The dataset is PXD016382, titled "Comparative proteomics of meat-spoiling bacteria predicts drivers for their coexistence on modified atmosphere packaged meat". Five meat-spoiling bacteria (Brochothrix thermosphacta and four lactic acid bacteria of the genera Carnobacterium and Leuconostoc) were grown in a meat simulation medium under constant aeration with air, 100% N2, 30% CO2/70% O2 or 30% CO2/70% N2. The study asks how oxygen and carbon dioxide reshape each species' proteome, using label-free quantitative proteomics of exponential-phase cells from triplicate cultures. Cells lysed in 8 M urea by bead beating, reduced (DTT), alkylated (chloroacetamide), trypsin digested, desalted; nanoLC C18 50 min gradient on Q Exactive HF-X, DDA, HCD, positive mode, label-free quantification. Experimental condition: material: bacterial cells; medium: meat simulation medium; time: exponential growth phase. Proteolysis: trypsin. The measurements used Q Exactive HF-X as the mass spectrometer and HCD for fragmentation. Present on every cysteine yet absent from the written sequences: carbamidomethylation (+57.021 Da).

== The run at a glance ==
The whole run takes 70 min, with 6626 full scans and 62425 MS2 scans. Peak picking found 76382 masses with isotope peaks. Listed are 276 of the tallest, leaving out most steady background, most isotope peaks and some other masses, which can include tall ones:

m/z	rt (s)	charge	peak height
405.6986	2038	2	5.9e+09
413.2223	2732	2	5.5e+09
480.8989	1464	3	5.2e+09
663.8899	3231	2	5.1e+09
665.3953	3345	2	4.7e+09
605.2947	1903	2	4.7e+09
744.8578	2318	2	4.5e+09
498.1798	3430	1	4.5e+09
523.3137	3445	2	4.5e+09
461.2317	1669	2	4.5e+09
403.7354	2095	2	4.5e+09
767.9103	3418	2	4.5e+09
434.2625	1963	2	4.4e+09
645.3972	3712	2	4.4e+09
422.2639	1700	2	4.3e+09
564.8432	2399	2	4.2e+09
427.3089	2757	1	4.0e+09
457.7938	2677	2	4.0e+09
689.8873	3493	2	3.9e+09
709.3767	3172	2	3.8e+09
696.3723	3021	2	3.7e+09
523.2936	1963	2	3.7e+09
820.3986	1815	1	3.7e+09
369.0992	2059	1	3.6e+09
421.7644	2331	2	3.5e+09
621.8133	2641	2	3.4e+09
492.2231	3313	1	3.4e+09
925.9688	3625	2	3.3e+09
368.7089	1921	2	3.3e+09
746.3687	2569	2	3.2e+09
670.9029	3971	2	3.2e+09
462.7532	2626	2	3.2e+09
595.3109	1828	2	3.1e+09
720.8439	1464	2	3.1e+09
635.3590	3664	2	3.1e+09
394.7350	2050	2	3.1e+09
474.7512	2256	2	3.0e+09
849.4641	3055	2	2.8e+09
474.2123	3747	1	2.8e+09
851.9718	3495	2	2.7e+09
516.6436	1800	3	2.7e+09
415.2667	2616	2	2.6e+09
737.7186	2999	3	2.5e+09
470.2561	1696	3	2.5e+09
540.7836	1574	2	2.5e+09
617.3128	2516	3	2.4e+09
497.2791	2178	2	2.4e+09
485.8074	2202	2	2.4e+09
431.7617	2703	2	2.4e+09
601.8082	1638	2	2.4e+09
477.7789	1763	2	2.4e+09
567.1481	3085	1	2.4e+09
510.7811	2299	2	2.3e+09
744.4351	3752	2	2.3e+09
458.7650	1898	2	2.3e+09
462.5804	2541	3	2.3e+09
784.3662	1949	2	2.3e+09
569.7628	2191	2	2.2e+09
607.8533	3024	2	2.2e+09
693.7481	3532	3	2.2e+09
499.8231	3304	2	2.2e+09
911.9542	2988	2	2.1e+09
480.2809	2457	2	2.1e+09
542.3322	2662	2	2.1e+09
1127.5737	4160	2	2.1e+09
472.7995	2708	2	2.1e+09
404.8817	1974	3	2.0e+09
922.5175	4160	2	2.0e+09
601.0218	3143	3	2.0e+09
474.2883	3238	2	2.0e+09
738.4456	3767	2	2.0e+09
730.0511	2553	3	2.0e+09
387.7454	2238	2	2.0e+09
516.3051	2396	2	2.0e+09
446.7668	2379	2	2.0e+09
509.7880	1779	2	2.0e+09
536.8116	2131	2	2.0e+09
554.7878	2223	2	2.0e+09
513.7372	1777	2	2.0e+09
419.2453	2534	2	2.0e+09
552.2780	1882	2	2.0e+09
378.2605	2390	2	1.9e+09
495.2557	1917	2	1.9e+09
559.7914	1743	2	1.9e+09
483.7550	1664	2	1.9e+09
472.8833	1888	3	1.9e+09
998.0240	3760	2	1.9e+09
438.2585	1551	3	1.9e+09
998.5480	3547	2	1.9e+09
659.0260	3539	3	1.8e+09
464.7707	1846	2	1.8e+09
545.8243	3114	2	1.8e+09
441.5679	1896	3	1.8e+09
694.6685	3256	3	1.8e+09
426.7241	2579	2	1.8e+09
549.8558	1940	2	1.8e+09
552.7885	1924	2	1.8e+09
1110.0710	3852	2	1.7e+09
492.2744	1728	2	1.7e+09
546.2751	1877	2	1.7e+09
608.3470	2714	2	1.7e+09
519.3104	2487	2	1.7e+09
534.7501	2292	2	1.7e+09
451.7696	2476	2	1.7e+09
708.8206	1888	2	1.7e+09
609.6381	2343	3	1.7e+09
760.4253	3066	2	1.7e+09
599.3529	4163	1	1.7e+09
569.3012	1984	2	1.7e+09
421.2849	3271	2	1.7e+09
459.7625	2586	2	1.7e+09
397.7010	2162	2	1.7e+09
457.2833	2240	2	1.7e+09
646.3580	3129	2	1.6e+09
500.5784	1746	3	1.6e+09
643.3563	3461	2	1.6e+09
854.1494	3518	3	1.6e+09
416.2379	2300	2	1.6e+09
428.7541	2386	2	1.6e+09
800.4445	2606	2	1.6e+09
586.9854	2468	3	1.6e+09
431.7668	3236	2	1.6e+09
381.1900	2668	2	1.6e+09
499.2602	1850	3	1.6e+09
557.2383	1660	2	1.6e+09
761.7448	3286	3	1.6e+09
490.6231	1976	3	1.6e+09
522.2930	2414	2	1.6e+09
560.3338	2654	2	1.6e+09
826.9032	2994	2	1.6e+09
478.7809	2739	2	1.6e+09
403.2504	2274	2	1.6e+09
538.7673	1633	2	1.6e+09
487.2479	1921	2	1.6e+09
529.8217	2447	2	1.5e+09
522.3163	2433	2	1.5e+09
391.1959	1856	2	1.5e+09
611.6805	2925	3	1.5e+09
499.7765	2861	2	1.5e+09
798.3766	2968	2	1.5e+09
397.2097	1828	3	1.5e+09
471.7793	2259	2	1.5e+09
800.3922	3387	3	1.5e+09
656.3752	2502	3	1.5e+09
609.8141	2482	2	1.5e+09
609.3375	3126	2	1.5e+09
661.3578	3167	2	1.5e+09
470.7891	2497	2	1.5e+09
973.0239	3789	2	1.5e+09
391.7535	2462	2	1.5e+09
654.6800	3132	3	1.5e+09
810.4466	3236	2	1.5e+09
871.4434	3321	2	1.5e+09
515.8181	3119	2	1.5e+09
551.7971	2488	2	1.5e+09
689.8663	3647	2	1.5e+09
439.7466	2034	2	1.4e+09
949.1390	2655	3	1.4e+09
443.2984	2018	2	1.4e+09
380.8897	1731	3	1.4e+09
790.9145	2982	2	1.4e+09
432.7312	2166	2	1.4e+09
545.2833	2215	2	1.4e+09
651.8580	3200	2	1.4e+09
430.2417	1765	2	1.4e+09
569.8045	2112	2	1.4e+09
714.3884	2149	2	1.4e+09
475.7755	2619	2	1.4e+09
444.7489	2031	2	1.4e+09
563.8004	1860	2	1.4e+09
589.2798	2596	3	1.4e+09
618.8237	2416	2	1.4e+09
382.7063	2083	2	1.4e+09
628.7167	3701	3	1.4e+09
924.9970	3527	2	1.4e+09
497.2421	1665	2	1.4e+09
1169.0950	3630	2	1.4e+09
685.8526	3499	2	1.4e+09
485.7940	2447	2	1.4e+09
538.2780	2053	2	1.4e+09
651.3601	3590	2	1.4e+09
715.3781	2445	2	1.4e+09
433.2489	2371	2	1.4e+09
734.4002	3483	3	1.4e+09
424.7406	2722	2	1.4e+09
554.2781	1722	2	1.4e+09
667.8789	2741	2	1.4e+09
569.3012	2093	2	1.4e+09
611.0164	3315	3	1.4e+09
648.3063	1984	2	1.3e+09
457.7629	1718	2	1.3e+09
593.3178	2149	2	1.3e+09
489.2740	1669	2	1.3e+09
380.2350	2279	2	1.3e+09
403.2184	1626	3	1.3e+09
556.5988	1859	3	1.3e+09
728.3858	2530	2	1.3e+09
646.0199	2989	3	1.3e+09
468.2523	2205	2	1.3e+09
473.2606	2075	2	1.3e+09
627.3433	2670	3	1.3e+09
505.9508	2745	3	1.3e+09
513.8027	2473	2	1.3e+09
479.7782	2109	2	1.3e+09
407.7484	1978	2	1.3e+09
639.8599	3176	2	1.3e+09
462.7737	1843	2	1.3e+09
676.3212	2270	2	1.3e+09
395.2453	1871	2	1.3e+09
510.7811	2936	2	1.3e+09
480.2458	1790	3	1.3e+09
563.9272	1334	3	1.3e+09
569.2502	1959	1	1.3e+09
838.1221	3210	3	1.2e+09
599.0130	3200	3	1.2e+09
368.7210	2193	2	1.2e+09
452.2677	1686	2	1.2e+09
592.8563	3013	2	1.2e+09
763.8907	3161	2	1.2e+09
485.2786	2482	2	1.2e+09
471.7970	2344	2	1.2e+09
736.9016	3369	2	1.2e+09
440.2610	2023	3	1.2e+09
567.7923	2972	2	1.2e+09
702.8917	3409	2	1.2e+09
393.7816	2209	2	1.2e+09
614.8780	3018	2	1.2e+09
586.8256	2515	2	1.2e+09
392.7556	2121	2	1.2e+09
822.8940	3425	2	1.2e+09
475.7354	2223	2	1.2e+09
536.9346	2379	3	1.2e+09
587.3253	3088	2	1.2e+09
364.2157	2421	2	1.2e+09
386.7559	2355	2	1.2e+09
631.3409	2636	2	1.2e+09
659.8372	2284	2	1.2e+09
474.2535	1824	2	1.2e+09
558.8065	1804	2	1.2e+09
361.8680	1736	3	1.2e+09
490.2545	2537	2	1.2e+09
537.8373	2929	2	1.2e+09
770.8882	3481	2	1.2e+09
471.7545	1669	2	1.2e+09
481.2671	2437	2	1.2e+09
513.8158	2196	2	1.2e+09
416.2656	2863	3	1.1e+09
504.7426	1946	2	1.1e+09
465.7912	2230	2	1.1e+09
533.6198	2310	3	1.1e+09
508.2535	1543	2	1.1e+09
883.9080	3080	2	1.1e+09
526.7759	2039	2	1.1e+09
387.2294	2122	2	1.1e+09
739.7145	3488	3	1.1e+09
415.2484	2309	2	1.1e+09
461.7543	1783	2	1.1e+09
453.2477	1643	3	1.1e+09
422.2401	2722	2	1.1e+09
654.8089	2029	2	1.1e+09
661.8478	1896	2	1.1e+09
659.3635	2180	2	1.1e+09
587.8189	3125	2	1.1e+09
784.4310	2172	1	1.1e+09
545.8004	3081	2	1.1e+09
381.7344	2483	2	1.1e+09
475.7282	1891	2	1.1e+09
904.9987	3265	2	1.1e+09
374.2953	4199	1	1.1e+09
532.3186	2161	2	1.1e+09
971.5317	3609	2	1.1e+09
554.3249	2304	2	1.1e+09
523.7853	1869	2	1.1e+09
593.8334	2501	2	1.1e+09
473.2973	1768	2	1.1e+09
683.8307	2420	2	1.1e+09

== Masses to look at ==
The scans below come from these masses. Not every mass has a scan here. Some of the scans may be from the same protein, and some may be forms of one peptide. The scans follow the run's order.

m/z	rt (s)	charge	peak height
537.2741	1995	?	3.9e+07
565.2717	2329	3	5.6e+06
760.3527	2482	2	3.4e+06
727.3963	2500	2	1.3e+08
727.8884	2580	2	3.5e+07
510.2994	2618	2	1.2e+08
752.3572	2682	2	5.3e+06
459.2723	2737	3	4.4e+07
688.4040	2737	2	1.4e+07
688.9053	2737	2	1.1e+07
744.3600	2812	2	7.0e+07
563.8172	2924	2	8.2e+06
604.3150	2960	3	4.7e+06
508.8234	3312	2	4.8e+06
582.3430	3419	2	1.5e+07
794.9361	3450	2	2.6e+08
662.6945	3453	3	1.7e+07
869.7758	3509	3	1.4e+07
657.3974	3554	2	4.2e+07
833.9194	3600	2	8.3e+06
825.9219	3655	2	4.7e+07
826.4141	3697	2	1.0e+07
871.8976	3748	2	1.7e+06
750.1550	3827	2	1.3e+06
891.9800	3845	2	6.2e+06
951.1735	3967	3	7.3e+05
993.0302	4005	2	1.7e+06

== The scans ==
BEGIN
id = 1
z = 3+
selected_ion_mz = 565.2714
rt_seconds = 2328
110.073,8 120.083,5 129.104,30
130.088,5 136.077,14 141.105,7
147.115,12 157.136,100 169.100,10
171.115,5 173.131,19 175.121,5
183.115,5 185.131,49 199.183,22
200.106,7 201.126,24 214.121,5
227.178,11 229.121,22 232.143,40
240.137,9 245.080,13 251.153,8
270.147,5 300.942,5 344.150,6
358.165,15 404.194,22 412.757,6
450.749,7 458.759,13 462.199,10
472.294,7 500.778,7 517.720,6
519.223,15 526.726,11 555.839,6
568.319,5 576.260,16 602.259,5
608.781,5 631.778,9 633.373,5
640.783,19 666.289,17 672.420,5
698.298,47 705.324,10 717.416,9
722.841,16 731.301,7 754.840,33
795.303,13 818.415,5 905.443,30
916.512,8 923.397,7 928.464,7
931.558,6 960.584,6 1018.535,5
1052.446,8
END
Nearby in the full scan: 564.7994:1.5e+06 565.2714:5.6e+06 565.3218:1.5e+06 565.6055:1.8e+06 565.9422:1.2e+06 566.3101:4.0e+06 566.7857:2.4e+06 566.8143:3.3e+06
Matched peaks: nothing assigned
Proposed peptide: unidentified

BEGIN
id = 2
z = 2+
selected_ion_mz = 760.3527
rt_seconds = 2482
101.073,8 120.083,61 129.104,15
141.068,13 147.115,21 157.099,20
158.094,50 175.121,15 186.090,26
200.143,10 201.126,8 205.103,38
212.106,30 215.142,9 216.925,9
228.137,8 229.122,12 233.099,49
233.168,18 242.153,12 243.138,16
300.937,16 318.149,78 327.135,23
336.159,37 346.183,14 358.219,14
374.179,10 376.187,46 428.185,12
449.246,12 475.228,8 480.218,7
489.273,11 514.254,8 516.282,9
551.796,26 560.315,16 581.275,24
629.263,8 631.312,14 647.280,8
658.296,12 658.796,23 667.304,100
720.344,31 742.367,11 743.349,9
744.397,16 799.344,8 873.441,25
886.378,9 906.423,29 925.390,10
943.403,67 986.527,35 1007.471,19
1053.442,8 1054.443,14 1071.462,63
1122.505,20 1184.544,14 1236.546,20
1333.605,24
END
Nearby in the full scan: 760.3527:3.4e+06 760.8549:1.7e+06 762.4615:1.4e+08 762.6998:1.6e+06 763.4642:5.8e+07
Matched peaks: 101.073 imm(Q); 120.083 imm(F); 158.094 y1-NH3; 175.121 y1; 318.149 b3-H2O; 336.159 b3; 449.246 b4; 581.275 y4; 799.344 y5; 886.378 y6; 925.390 y7-H2O; 943.403 y7; 1053.442 y8-H2O; 1054.443 y8-NH3; 1071.462 y8; 1184.544 y9
Proposed peptide: STFIQGSW[+31.9898]NYER [strong]

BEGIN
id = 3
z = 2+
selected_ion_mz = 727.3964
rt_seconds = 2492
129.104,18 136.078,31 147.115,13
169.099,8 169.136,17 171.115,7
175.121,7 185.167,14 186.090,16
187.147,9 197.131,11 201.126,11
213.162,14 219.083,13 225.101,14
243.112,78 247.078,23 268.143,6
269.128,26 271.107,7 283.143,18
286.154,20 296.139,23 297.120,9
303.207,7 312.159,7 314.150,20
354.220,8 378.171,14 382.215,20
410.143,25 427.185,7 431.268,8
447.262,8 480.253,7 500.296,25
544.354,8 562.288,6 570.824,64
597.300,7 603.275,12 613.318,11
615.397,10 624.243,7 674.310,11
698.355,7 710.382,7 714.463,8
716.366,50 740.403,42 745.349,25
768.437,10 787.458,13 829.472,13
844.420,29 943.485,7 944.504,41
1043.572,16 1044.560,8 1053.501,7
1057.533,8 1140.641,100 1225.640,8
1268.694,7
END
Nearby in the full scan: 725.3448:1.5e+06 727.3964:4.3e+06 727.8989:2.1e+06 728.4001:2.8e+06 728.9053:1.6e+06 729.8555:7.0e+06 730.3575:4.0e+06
Matched peaks: 129.104 y1-H2O; 147.115 y1; 186.090 b2; 225.101 b3-H2O; 243.112 b3; 286.154 a4; 296.139 b4-H2O; 297.120 b4-NH3; 303.207 y3; 312.159 int(PVD); 314.150 b4; 427.185 int(PVDD); 431.268 y4; 544.354 y5; 570.824 y11(2+); 597.300 int(PVDDVA); 615.397 y6; 714.463 y7; 1140.641 y11; 1268.694 y13
Proposed peptide: ANGAPVDDVAIQGVK [very strong]

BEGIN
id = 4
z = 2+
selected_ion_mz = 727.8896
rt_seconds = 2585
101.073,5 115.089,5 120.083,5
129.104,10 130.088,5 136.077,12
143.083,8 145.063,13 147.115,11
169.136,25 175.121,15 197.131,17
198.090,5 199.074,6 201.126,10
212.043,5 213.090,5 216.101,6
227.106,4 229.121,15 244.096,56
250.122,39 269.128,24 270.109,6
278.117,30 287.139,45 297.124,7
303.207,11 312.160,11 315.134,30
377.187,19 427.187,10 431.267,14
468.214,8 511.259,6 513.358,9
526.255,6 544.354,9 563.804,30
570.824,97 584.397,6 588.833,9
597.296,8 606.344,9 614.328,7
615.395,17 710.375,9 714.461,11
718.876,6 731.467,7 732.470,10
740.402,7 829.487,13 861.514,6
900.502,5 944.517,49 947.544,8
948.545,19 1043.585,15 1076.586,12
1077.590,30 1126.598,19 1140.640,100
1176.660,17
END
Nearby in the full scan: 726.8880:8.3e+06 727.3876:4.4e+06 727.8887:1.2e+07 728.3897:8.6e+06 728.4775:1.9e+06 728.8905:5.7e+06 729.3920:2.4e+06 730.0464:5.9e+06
Against scan 3, the neutral mass is about 0.99 Da heavier. Recurring here: scan 3's y1, y3, y4, y5, y6, y7, y11 and y11(2+). Moved by the same mass: scan 3's b3 to 244.096, b4 to 315.134.
Matched peaks: 101.073 imm(Q); 129.104 y1-H2O; 130.088 y1-NH3; 147.115 y1; 169.136 int(PV-CO); 197.131 int(PV); 216.101 a3; 244.096 b3; 287.139 a4; 297.124 b4-H2O; 303.207 y3; 312.160 int(PVD); 315.134 b4; 427.187 int(PVDD); 431.267 y4; 511.259 b6; 526.255 int(PVDDV); 544.354 y5; 570.824 y11(2+); 597.296 int(PVDDVA); 606.344 y12(2+); 615.395 y6; 714.461 y7; 718.876 p-H2O(2+); 829.487 y8; 944.517 y9; 1043.585 y10; 1140.640 y11
Proposed peptide: AN[+0.9840]GAPVDDVAIQGVK [very strong]

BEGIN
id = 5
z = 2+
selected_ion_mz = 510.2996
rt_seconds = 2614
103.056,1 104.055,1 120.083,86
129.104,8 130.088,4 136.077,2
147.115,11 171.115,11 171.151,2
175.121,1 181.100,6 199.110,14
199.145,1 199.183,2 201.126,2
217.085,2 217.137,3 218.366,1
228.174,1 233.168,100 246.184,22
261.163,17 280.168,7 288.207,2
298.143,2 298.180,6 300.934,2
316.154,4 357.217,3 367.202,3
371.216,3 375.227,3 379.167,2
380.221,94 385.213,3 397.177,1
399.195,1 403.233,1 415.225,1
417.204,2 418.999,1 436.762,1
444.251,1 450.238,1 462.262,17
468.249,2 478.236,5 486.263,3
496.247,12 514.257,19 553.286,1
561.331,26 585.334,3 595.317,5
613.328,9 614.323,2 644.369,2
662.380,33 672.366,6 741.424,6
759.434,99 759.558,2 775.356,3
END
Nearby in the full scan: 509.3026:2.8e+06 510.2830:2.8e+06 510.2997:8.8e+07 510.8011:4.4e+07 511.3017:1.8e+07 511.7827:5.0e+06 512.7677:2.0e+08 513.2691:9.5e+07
Matched peaks: 120.083 imm(F); 129.104 y1-H2O; 130.088 y1-NH3; 147.115 y1; 171.115 int(PT-CO); 181.100 int(PT-H2O); 199.110 int(PT); 201.126 int(TV); 217.085 int(SE); 228.174 y2-H2O; 233.168 a2; 246.184 y2; 261.163 b2; 280.168 int(PTV-H2O); 298.143 int(VSE-H2O); 298.180 int(PTV); 316.154 int(VSE); 357.217 y3-H2O; 371.216 y7-H2O(2+); 375.227 y3; 380.221 y7(2+); 385.213 int(PTVS); 415.225 int(VSEV); 417.204 int(TVSE); 436.762 y8(2+); 444.251 y4-H2O; 462.262 y4; 514.257 int(PTVSE); 561.331 y5; 613.328 int(PTVSEV); 644.369 y6-H2O; 662.380 y6; 741.424 y7-H2O; 759.434 y7
Proposed peptide: FLPTVSEVK [very strong]

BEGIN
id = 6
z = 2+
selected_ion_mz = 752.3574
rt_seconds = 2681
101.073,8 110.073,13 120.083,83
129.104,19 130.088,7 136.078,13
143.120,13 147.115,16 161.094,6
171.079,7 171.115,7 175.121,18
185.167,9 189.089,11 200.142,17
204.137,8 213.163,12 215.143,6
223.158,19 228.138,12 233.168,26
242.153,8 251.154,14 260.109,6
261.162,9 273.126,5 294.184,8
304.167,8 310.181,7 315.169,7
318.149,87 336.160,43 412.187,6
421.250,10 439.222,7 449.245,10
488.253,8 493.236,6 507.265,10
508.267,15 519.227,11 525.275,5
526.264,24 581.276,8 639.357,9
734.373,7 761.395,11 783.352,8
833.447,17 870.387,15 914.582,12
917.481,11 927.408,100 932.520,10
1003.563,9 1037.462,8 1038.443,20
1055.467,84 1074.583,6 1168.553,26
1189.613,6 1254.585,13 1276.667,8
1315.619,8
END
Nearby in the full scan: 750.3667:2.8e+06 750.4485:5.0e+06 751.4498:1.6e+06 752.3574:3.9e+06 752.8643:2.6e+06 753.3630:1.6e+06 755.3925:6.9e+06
Relative to scan 2, this peptide measures about 15.99 Da lighter. Recurring here: that scan's b3, b4, y1 and y4. Shifted by that mass: that scan's y5 to 783.352, y6 to 870.387, y7 to 927.408, y8 to 1055.467, y9 to 1168.553.
Matched peaks: 101.073 imm(Q); 120.083 imm(F); 136.078 imm(Y); 161.094 a2; 171.079 b2-H2O; 175.121 y1; 189.089 b2; 233.168 int(FI-CO); 242.153 int(IQ); 261.162 int(FI); 304.167 y2; 318.149 b3-H2O; 336.160 b3; 421.250 a4; 449.245 b4; 519.227 y8-H2O(2+); 581.276 y4; 783.352 y5; 870.387 y6; 927.408 y7; 1038.443 y8-NH3; 1055.467 y8; 1168.553 y9; 1315.619 y10
Proposed peptide: STFIQGSW[+15.9949]NYER [strong]

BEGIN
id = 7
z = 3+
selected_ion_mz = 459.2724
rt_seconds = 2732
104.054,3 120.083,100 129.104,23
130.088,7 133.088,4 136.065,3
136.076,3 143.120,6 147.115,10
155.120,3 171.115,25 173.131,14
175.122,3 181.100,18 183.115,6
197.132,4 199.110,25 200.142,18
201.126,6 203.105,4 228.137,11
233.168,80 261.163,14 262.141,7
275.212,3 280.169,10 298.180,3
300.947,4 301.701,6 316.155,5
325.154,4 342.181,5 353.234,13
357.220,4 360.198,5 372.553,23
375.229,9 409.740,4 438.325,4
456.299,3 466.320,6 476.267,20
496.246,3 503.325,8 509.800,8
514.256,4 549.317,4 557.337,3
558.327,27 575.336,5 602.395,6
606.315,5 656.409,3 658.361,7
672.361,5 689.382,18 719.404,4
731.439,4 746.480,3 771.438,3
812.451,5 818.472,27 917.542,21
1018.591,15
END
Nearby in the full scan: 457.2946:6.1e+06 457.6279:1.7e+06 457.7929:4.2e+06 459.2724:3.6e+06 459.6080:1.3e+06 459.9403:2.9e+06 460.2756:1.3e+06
Compared with scan 5, the neutral mass is about 356.21 Da heavier. The peaks in common include scan 5's b2 and y1. Shifted by that mass: scan 5's y2 to 602.395 (y5 here), y3 to 731.439 (y6 here), y4 to 818.472 (y7 here), y5 to 917.542 (y8 here), y6 to 1018.591 (y9 here).
Matched peaks: 120.083 imm(F); 129.104 y1-H2O; 130.088 y1-NH3; 147.115 y1; 171.115 int(PT-CO); 173.131 int(TV-CO); 181.100 int(PT-H2O); 183.115 int(TV-H2O); 199.110 int(PT); 201.126 int(TV); 233.168 a2; 261.163 b2; 262.141 y2; 280.169 int(PTV-H2O); 298.180 int(PTV); 301.701 y5(2+); 316.155 int(VSE); 357.220 y3-H2O; 372.553 y10(3+); 375.229 y3; 409.740 y7(2+); 503.325 y4; 509.800 y9(2+); 514.256 int(PTVSE); 549.317 b10-NH3(2+); 602.395 y5; 731.439 y6; 818.472 y7; 917.542 y8; 1018.591 y9
Proposed peptide: FLPTVSEVKLDK [very strong]
Likely also present: RPVITEATMLITDDKK [z=4] - 275.212 y2; 353.234 b3; 466.320 b4; 606.315 y5; 719.404 y6

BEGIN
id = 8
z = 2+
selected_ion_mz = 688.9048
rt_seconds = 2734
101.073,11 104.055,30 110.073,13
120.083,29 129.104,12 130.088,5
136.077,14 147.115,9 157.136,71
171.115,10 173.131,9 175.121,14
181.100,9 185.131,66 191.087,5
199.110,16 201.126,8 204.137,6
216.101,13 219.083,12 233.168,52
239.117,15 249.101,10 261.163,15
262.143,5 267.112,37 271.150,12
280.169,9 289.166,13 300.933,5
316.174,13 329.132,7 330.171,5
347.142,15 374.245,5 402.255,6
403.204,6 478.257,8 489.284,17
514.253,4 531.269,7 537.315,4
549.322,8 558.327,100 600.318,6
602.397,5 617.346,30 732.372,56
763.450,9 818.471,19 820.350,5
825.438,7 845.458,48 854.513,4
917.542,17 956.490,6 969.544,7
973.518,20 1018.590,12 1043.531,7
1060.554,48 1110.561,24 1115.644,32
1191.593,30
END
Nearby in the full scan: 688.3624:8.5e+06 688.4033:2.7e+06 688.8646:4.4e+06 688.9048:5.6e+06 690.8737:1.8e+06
Matched peaks: 120.083 imm(F); 129.104 y1-H2O; 130.088 y1-NH3; 147.115 y1; 233.168 a2; 261.163 b2; 262.143 y2; 514.253 int(PTVSE); 549.322 b10-NH3(2+); 602.397 y5; 818.471 y7; 917.542 y8; 1018.590 y9; 1115.644 y10
Proposed peptide: FLPTVSEVKLDK selected as M+1 [strong]

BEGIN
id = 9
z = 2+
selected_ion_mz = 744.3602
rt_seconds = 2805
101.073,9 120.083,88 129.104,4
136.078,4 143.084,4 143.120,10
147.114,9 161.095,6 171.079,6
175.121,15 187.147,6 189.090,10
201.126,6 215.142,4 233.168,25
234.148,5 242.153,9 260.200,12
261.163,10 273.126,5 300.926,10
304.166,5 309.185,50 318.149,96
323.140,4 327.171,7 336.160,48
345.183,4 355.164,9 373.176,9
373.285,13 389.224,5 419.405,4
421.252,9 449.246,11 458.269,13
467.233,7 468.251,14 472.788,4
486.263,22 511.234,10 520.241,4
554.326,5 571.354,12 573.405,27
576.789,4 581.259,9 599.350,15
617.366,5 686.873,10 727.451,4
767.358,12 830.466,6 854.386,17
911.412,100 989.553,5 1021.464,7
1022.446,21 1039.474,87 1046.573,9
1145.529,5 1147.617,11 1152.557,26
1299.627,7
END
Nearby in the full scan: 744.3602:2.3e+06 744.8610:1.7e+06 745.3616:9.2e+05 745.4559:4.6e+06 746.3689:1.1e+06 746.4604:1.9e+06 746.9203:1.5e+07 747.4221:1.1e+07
Against scan 6, this peptide measures about 15.99 Da lighter. The peaks in common include scan 6's b2, b3, b4, y1 and y2. Moved by the same mass: scan 6's y5 to 767.358, y6 to 854.386, y7 to 911.412, y8 to 1039.474, y9 to 1152.557.
Matched peaks: 101.073 imm(Q); 120.083 imm(F); 136.078 imm(Y); 161.095 a2; 171.079 b2-H2O; 175.121 y1; 189.090 b2; 233.168 int(FI-CO); 242.153 int(IQ); 261.163 int(FI); 304.166 y2; 318.149 b3-H2O; 336.160 b3; 389.224 int(FIQ); 421.252 a4; 449.246 b4; 467.233 y3; 511.234 y8-H2O(2+); 520.241 y8(2+); 767.358 y5; 854.386 y6; 911.412 y7; 1021.464 y8-H2O; 1022.446 y8-NH3; 1039.474 y8; 1152.557 y9; 1299.627 y10
Proposed peptide: STFIQGSWNYER [very strong]

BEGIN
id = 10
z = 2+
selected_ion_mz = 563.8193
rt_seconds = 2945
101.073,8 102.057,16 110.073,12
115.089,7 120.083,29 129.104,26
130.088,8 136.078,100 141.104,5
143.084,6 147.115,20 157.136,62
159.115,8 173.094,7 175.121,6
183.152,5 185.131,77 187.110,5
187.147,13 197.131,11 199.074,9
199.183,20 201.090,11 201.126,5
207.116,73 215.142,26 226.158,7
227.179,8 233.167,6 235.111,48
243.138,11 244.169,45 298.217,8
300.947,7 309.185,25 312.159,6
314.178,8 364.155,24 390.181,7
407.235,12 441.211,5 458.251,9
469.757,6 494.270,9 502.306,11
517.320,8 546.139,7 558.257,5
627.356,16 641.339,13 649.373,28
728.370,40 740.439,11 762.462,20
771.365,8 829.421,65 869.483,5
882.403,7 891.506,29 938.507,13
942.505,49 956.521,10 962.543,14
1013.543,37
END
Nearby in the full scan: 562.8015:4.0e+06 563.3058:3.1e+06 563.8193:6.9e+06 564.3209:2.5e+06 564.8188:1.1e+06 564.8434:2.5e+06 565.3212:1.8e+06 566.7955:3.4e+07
Matched peaks: 120.083 imm(F); 129.104 y1-H2O; 130.088 y1-NH3; 136.078 imm(Y); 147.115 y1; 157.136 a2; 185.131 b2; 187.147 int(IT-CO); 197.131 int(IT-H2O); 207.116 int(SF-CO); 215.142 int(IT); 226.158 y2-H2O; 235.111 int(SF); 244.169 y2; 298.217 b3; 407.235 y3; 494.270 y4; 641.339 y5; 728.370 y6; 829.421 y7; 942.505 y8; 1013.543 y9
Proposed peptide: IAITSFSYPK [very strong]

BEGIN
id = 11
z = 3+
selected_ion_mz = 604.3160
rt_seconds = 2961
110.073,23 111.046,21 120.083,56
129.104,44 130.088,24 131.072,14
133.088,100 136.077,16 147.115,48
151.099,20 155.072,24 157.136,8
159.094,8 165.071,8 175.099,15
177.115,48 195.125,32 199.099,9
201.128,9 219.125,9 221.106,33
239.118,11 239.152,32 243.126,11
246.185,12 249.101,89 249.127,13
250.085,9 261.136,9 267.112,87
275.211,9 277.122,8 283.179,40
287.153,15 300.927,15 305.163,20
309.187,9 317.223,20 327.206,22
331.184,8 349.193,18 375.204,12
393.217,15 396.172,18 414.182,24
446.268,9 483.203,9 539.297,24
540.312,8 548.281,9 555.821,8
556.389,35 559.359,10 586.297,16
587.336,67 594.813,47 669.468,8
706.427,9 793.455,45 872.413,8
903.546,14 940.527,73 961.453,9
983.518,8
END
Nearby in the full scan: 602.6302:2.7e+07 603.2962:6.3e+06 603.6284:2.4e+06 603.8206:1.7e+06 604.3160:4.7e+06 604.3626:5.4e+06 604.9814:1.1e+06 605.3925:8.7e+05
Matched peaks: 120.083 imm(F); 129.104 y1-H2O; 130.088 y1-NH3; 147.115 y1; 159.094 imm(W); 275.211 y2; 556.389 y5; 669.468 y6; 903.546 y8
Proposed peptide: M[+15.9949]QNGGWAFSM[+15.9949]IPAIKK [strong]
Likely also present: EHFSFLEAVK [z=2] - 246.185 y2; 267.112 b2; 317.223 y3; 414.182 b3; 446.268 y4; 706.427 y6; 793.455 y7; 940.527 y8; 961.453 b8

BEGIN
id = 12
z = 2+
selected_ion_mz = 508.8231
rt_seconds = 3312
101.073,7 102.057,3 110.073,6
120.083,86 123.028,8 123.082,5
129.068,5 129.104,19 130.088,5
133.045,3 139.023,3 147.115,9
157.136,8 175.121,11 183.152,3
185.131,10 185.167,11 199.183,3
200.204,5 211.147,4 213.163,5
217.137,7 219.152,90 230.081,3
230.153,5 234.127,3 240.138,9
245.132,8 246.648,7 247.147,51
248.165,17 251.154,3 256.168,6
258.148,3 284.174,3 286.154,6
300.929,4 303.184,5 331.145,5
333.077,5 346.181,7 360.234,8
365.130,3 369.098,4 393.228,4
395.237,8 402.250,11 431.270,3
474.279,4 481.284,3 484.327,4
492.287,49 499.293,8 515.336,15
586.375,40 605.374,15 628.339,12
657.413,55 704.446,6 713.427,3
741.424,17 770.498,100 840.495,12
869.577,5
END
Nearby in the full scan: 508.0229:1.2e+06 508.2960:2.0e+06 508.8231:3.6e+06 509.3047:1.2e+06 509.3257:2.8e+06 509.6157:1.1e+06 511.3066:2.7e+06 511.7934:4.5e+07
Matched peaks: 101.073 imm(Q); 120.083 imm(F); 157.136 int(LA-CO); 175.121 y1; 185.131 int(LA); 185.167 int(VL-CO); 213.163 int(VL); 219.152 a2; 247.147 b2; 256.168 int(LAA); 286.154 y2-NH3; 303.184 y2; 360.234 b3; 402.250 y3; 431.270 b4; 515.336 y4; 586.375 y5; 657.413 y6; 770.498 y7
Proposed peptide: FVLAALVQR [very strong]

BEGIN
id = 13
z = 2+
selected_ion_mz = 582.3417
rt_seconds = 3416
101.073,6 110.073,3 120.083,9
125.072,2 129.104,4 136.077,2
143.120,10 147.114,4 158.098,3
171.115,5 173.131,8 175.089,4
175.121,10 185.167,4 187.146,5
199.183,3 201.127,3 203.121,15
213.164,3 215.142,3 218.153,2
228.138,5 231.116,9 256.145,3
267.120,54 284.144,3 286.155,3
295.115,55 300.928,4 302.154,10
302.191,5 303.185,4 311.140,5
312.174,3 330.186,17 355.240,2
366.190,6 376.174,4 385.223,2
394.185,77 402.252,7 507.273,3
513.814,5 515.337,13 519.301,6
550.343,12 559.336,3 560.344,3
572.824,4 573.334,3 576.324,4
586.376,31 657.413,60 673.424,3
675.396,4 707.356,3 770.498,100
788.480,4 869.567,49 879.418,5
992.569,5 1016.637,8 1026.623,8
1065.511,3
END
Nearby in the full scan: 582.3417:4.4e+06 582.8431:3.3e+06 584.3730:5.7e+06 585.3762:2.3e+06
Against scan 12, the neutral mass is about 147.04 Da heavier. The peaks in common include that scan's y1, y2, y3, y4, y5, y6 and y7. Shifted by that mass: scan 12's b2 to 394.185 (b3 here), b3 to 507.273 (b4 here).
Matched peaks: 101.073 imm(Q); 120.083 imm(F); 175.121 y1; 185.167 int(VL-CO); 213.164 int(VL); 228.138 int(VQ); 231.116 b2-CH4SO; 267.120 a2; 286.155 y2-NH3; 295.115 b2; 303.185 y2; 330.186 b3-CH4SO; 355.240 int(VLAA); 366.190 a3; 376.174 b3-H2O; 385.223 y3-NH3; 394.185 b3; 402.252 y3; 507.273 b4; 515.337 y4; 550.343 p-CH4SO(2+); 573.334 p-H2O(2+); 586.376 y5; 657.413 y6; 770.498 y7; 869.567 y8; 1016.637 y9
Proposed peptide: M[+15.9949]FVLAALVQR [very strong]

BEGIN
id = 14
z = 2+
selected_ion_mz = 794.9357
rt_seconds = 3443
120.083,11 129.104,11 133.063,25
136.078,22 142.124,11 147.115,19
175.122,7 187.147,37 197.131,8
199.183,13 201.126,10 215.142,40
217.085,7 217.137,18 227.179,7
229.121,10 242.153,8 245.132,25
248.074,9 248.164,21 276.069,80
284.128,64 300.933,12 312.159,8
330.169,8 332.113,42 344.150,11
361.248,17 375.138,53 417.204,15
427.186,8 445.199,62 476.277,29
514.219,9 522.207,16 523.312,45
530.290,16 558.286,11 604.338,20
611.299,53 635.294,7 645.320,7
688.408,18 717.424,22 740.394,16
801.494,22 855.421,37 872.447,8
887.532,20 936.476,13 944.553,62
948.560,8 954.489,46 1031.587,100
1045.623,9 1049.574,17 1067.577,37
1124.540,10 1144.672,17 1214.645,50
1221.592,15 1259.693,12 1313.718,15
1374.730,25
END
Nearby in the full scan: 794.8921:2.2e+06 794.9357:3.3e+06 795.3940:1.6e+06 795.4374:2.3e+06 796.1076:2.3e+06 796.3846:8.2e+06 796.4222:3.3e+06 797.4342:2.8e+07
Matched peaks: 129.104 y1-H2O; 147.115 y1; 187.147 a2; 197.131 b2-H2O; 215.142 b2; 248.164 y2; 312.159 b3-H2O; 330.169 b3; 332.113 int(TDD); 344.150 int(DDL); 361.248 y3; 417.204 a4; 427.186 b4-H2O; 445.199 b4; 476.277 y4; 530.290 a5; 558.286 b5; 604.338 y5; 645.320 b6; 717.424 y6; 872.447 b9; 887.532 y8; 944.553 y9; 1031.587 y10; 1144.672 y11; 1259.693 y12; 1374.730 y13
Proposed peptide: ITDDLSGGLLQDITK [very strong]
Likely also present: DCVFLVDTYDTLK [z=2] - 276.069 b2; 375.138 b3; 522.207 b4; 635.294 b5; 740.394 y6; 855.421 y7; 954.489 y8; 1067.577 y9; 1214.645 y10; 1313.718 y11

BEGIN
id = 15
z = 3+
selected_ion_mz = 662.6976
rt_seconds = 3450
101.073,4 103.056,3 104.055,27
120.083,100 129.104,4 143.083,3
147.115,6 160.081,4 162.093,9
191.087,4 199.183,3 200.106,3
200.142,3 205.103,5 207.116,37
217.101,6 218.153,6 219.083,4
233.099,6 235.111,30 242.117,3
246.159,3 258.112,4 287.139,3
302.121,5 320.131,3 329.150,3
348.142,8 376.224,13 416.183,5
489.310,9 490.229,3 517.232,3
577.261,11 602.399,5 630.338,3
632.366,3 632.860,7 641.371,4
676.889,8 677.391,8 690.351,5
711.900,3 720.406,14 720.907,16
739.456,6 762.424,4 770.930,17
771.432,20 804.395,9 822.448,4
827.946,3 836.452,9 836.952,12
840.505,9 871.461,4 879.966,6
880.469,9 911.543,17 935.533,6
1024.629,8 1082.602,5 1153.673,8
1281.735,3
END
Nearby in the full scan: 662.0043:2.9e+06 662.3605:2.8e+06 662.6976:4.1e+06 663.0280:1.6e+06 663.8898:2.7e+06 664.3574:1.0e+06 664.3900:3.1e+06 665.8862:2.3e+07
Matched peaks: nothing assigned
Proposed peptide: none found

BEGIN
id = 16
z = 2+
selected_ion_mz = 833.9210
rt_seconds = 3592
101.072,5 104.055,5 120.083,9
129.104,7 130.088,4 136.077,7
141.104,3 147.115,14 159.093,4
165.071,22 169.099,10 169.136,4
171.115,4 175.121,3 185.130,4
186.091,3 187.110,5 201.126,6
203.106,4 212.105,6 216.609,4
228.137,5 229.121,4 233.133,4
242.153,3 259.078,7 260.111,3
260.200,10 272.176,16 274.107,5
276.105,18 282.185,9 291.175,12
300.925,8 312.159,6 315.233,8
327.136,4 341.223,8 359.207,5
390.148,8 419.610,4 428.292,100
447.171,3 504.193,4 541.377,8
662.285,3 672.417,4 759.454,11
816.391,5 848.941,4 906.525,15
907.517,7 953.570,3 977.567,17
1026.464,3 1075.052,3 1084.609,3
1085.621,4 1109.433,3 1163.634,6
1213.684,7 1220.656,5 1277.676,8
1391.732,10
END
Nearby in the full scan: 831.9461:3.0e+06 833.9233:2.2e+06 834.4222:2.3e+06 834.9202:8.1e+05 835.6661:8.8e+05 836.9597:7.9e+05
Matched peaks: 101.072 imm(Q); 104.055 imm(M); 120.083 imm(F); 129.104 y1-H2O; 130.088 y1-NH3; 141.104 int(PA-CO); 147.115 y1; 159.093 imm(W); 169.099 int(PA); 185.130 int(AI); 212.105 b2-CH4SO; 259.078 b2-NH3; 260.200 y2; 276.105 b2; 282.185 int(IPA); 390.148 b3; 428.292 y4; 447.171 b4; 504.193 b5; 541.377 y5; 672.417 y6; 759.454 y7; 906.525 y8; 977.567 y9; 1109.433 b10-NH3; 1163.634 y10; 1220.656 y11; 1277.676 y12; 1391.732 y13
Proposed peptide: M[+15.9949]QNGGWAFSMIPAIK [very strong]

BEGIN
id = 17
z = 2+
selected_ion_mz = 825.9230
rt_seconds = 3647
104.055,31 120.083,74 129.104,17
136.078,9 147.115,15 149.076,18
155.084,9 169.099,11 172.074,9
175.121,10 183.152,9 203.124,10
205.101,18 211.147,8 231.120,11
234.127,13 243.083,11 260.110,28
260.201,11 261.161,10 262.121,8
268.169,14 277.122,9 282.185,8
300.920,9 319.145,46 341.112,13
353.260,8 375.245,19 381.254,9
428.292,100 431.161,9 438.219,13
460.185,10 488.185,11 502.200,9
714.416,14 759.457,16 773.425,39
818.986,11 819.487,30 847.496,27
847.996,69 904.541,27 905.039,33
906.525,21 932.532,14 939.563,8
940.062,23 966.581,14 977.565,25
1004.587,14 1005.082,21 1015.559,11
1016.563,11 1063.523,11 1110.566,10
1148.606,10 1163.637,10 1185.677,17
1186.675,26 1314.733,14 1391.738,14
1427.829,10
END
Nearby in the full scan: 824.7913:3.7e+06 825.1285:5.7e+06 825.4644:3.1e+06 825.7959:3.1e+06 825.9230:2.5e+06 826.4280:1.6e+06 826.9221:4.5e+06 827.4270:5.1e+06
Against scan 16, this peptide measures about 16.00 Da lighter. Shared peaks include scan 16's y1, y2, y4, y7, y8, y9, y10 and y13. Shifted by that mass: scan 16's b2 to 260.110.
Matched peaks: 104.055 imm(M); 120.083 imm(F); 129.104 y1-H2O; 147.115 y1; 243.083 b2-NH3; 260.110 b2; 260.201 y2; 282.185 int(IPA); 428.292 y4; 759.457 y7; 906.525 y8; 977.565 y9; 1163.637 y10; 1391.738 y13
Proposed peptide: MQNGGWAFSMIPAIK [very strong]

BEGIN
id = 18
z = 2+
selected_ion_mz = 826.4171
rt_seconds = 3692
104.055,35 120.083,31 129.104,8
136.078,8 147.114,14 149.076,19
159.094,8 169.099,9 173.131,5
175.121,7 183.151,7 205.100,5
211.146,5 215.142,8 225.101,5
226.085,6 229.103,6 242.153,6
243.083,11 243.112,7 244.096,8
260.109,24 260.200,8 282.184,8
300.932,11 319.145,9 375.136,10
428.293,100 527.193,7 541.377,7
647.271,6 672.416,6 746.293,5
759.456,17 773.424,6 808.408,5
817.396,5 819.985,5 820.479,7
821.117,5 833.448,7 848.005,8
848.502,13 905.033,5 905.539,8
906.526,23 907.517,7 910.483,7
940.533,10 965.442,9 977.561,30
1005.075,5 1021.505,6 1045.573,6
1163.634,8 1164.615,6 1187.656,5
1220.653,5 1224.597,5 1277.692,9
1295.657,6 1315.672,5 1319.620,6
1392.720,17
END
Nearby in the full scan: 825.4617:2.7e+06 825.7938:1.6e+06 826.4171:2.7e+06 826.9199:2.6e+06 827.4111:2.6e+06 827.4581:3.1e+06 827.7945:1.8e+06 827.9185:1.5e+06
Against scan 17, this peptide measures about 0.99 Da heavier. The peaks in common include scan 17's b2, y1, y2, y4, y7, y8, y9 and y10. Moved by the same mass: scan 17's y13 to 1392.720.
Matched peaks: 104.055 imm(M); 120.083 imm(F); 129.104 y1-H2O; 147.114 y1; 159.094 imm(W); 169.099 int(PA); 183.151 int(IP-CO); 211.146 int(IP); 243.083 b2-NH3; 244.096 int(QN[+0.9840]); 260.109 b2; 260.200 y2; 282.184 int(IPA); 375.136 b3; 428.293 y4; 541.377 y5; 672.416 y6; 746.293 b7; 759.456 y7; 817.396 p-H2O(2+); 906.526 y8; 977.561 y9; 1163.634 y10; 1220.653 y11; 1277.692 y12; 1392.720 y13
Proposed peptide: MQN[+0.9840]GGWAFSMIPAIK [very strong]

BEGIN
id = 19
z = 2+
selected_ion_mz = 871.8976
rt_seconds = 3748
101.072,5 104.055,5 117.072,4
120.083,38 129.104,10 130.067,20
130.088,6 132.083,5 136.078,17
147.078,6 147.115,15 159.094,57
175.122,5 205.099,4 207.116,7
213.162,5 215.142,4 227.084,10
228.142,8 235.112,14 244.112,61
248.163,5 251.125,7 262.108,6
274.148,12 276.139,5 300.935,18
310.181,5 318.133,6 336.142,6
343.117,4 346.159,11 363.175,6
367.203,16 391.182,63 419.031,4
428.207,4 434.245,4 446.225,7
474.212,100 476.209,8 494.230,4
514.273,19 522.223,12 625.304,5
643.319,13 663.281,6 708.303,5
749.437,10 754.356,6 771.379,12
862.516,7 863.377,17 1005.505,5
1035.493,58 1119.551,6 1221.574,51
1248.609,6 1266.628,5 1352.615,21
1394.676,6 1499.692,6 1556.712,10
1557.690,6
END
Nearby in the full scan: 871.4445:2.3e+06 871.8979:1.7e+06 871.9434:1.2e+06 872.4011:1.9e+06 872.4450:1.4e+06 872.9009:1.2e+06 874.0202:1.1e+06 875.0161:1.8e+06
Matched peaks: 101.072 imm(Q); 104.055 imm(M); 120.083 imm(F); 129.104 y1-H2O; 130.088 y1-NH3; 136.078 imm(Y); 147.115 y1; 159.094 imm(W); 205.099 int(GF); 244.112 b2; 310.181 y2; 318.133 int(MW); 336.142 int(GFM); 367.203 y3; 391.182 b3; 428.207 y7-NH3(2+); 494.230 a4; 514.273 y4; 522.223 b4; 625.304 y5-H2O; 643.319 y5; 708.303 b5; 754.356 y6-NH3; 771.379 y6; 1035.493 y8; 1221.574 y9; 1352.615 y10; 1499.692 y11; 1556.712 y12
Proposed peptide: WGFMWYTQEFGYK [very strong]

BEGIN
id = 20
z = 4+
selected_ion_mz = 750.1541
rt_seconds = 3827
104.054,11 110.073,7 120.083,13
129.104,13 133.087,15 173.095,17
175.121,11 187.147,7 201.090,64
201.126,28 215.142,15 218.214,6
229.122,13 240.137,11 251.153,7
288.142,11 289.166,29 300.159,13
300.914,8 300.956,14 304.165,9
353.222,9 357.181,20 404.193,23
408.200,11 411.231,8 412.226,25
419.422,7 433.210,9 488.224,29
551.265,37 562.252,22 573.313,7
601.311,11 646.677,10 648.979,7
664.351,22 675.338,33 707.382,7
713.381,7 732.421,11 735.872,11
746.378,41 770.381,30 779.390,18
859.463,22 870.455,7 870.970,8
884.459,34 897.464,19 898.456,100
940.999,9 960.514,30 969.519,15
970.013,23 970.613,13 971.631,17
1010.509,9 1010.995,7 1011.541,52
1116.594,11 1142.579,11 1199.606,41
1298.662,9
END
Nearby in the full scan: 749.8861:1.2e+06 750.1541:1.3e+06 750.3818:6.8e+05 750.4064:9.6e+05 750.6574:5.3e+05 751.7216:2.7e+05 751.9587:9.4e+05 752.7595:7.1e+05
Matched peaks: 110.073 imm(H); 120.083 imm(F); 175.121 y1; 251.153 b2; 304.165 y2; 433.210 y3; 562.252 y4; 646.677 b17(3+); 675.338 y5; 713.381 b19(3+); 735.872 b12(2+); 746.378 y6; 770.381 b13-H2O(2+); 779.390 b13(2+); 859.463 y7; 884.459 b15(2+); 940.999 b16(2+); 960.514 y8; 969.519 b17(2+); 970.013 b17(2+) isotope; 1116.594 y10
Proposed peptide: HLEFFNTHPYIASPILGVTLALEEER selected as M+1 [very strong]

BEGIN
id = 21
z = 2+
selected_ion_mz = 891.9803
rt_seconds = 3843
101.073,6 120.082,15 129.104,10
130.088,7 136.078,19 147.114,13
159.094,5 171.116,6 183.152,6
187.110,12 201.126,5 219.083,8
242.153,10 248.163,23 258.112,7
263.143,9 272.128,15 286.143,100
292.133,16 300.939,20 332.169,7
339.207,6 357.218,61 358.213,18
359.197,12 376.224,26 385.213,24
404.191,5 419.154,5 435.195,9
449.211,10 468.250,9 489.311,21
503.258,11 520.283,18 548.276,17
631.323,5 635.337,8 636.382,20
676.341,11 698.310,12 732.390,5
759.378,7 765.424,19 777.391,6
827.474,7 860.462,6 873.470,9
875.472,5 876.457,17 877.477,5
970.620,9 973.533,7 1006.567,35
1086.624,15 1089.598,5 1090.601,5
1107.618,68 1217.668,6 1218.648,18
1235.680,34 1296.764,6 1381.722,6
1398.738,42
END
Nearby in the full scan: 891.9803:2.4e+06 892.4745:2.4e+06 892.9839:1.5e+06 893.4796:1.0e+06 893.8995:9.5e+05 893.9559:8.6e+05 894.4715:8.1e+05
Matched peaks: 101.073 imm(Q); 120.082 imm(F); 129.104 y1-H2O; 130.088 y1-NH3; 136.078 imm(Y); 147.114 y1; 171.116 b2; 242.153 int(IQ); 248.163 y2; 258.112 int(QE); 263.143 int(VY); 272.128 int(GDV); 286.143 b3; 292.133 int(YQ); 357.218 a4; 358.213 y3-H2O; 359.197 y3-NH3; 376.224 y3; 385.213 b4; 435.195 int(GDVY); 489.311 y4; 520.283 a5; 548.276 b5; 636.382 y5; 676.341 b6; 759.378 b7-H2O; 765.424 y6; 777.391 b7; 875.472 y7-H2O; 876.457 y7-NH3; 1006.567 y8; 1089.598 y9-H2O; 1090.601 y9-NH3; 1107.618 y9; 1217.668 y10-H2O; 1218.648 y10-NH3; 1235.680 y10; 1381.722 y11-NH3; 1398.738 y11
Proposed peptide: LGDVYQTIQEFIQTK [very strong]

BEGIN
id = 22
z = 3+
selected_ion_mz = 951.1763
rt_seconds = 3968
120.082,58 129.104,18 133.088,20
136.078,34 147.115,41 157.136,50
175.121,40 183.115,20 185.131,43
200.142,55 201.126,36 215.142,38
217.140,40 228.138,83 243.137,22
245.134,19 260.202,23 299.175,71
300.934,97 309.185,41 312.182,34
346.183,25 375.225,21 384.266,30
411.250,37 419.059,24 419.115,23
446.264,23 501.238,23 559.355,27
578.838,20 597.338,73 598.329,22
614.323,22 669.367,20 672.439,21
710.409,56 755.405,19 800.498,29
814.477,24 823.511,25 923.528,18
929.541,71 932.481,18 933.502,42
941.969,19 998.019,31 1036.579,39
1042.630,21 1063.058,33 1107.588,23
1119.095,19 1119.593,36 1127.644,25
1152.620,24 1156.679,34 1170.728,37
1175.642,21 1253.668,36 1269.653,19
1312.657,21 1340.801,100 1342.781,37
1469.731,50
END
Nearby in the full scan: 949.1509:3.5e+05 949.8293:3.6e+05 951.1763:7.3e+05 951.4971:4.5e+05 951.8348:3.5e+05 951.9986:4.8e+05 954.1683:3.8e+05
Matched peaks: 175.121 y1; 200.142 a2; 228.138 b2; 299.175 y4(2+); 312.182 y2; 411.250 y3; 501.238 b5; 597.338 y4; 614.323 b6; 710.409 y5; 823.511 y6; 998.019 y17(2+); 1119.095 y19(2+); 1119.593 y19(2+) isotope; 1152.620 y9; 1175.642 y20(2+); 1253.668 y10; 1469.731 y12
Proposed peptide: INSGELLEAVQQVSETDDVIIWVHR selected as M+1 [very strong]

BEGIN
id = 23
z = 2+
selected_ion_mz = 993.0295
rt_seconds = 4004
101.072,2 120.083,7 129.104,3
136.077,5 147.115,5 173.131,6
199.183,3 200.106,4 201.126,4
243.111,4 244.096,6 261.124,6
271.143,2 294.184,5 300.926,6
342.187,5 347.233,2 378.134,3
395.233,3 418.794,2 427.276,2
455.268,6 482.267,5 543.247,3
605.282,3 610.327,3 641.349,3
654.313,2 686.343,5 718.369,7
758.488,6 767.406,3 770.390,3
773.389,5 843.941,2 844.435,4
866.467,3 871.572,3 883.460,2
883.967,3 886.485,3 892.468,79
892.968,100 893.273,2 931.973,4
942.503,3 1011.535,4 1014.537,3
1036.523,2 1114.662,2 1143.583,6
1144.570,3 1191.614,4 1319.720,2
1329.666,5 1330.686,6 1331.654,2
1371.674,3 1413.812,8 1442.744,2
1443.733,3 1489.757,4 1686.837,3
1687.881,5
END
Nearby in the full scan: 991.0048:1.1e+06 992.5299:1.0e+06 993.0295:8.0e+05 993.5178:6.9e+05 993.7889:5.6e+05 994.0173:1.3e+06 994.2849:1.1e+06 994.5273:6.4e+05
Matched peaks: 101.072 imm(Q); 120.083 imm(F); 129.104 y1-H2O; 136.077 imm(Y); 147.115 y1; 173.131 a2; 201.126 b2; 294.184 y2; 342.187 int(PPF); 395.233 b4; 455.268 int(LPPF); 482.267 y4; 610.327 y5; 641.349 int(PPFLW); 773.389 y6; 843.941 y13(2+); 844.435 y13(2+) isotope; 883.460 y14-H2O(2+); 883.967 y14-H2O(2+) isotope; 886.485 y7; 892.468 y14(2+); 892.968 y14(2+) isotope; 1014.537 y8; 1143.583 y9; 1329.666 y10; 1442.744 y11
Proposed peptide: SLPPFLWEQIYQSTFK selected as M+1 [very strong]

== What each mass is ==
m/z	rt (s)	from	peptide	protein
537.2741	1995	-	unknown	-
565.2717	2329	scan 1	unknown	-
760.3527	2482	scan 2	STFIQGSW[+31.9898]NYER	PTS system mannose/fructose/sorbose family transporter subunit IID (A0AAW9JX63)
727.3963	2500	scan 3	ANGAPVDDVAIQGVK	PTS system mannose/fructose/sorbose family transporter subunit IID (A0AAW9JX63)
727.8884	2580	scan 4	AN[+0.9840]GAPVDDVAIQGVK	PTS system mannose/fructose/sorbose family transporter subunit IID (A0AAW9JX63)
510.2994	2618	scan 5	FLPTVSEVK	PTS system mannose/fructose/sorbose family transporter subunit IID (A0AAW9JX63)
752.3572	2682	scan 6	STFIQGSW[+15.9949]NYER	PTS system mannose/fructose/sorbose family transporter subunit IID (A0AAW9JX63)
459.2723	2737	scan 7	FLPTVSEVKLDK	PTS system mannose/fructose/sorbose family transporter subunit IID (A0AAW9JX63)
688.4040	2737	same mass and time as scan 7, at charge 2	FLPTVSEVKLDK	PTS system mannose/fructose/sorbose family transporter subunit IID (A0AAW9JX63)
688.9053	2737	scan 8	FLPTVSEVKLDK selected as M+1	PTS system mannose/fructose/sorbose family transporter subunit IID (A0AAW9JX63)
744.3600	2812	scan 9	STFIQGSWNYER	PTS system mannose/fructose/sorbose family transporter subunit IID (A0AAW9JX63)
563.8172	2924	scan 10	IAITSFSYPK	DNA repair exonuclease (A0AAW9KAC1)
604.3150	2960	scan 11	M[+15.9949]QNGGWAFSM[+15.9949]IPAIKK	PTS system mannose/fructose/sorbose family transporter subunit IID (A0AAW9JX63)
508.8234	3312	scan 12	FVLAALVQR	PTS system mannose/fructose/sorbose family transporter subunit IID (A0AAW9JX63)
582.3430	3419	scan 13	M[+15.9949]FVLAALVQR	PTS system mannose/fructose/sorbose family transporter subunit IID (A0AAW9JX63)
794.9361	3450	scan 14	ITDDLSGGLLQDITK	PTS system mannose/fructose/sorbose family transporter subunit IID (A0AAW9JX63)
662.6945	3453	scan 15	unknown	-
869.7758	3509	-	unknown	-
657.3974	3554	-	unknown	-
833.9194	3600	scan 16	M[+15.9949]QNGGWAFSMIPAIK	PTS system mannose/fructose/sorbose family transporter subunit IID (A0AAW9JX63)
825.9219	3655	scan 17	MQNGGWAFSMIPAIK	PTS system mannose/fructose/sorbose family transporter subunit IID (A0AAW9JX63)
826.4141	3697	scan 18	MQN[+0.9840]GGWAFSMIPAIK	PTS system mannose/fructose/sorbose family transporter subunit IID (A0AAW9JX63)
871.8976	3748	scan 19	WGFMWYTQEFGYK	PTS system mannose/fructose/sorbose family transporter subunit IID (A0AAW9JX63)
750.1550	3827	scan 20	HLEFFNTHPYIASPILGVTLALEEER selected as M+1	PTS system mannose/fructose/sorbose family transporter subunit IID (A0AAW9JX63)
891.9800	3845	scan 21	LGDVYQTIQEFIQTK	DNA repair exonuclease (A0AAW9KAC1)
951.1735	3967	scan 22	INSGELLEAVQQVSETDDVIIWVHR selected as M+1	DNA repair exonuclease (A0AAW9KAC1)
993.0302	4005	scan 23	SLPPFLWEQIYQSTFK selected as M+1	DNA repair exonuclease (A0AAW9KAC1)

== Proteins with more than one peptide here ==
- Scans 2, 3, 4, 5, 6, 7, 8, 9, 11, 12, 13, 14, 16, 17, 18, 19 and 20: 11 peptides of PTS system mannose/fructose/sorbose family transporter subunit IID (RAK27_14625, A0AAW9JX63). These scans cover residues 19-46, 61-101, 152-164, 169-183, 190-199 and 205-216 of its 303 residues.
- Scans 10, 21, 22 and 23: 4 peptides of DNA repair exonuclease (RAK27_15580, A0AAW9KAC1). These scans cover residues 21-36, 130-139, 265-279 and 306-330 of its 413 residues.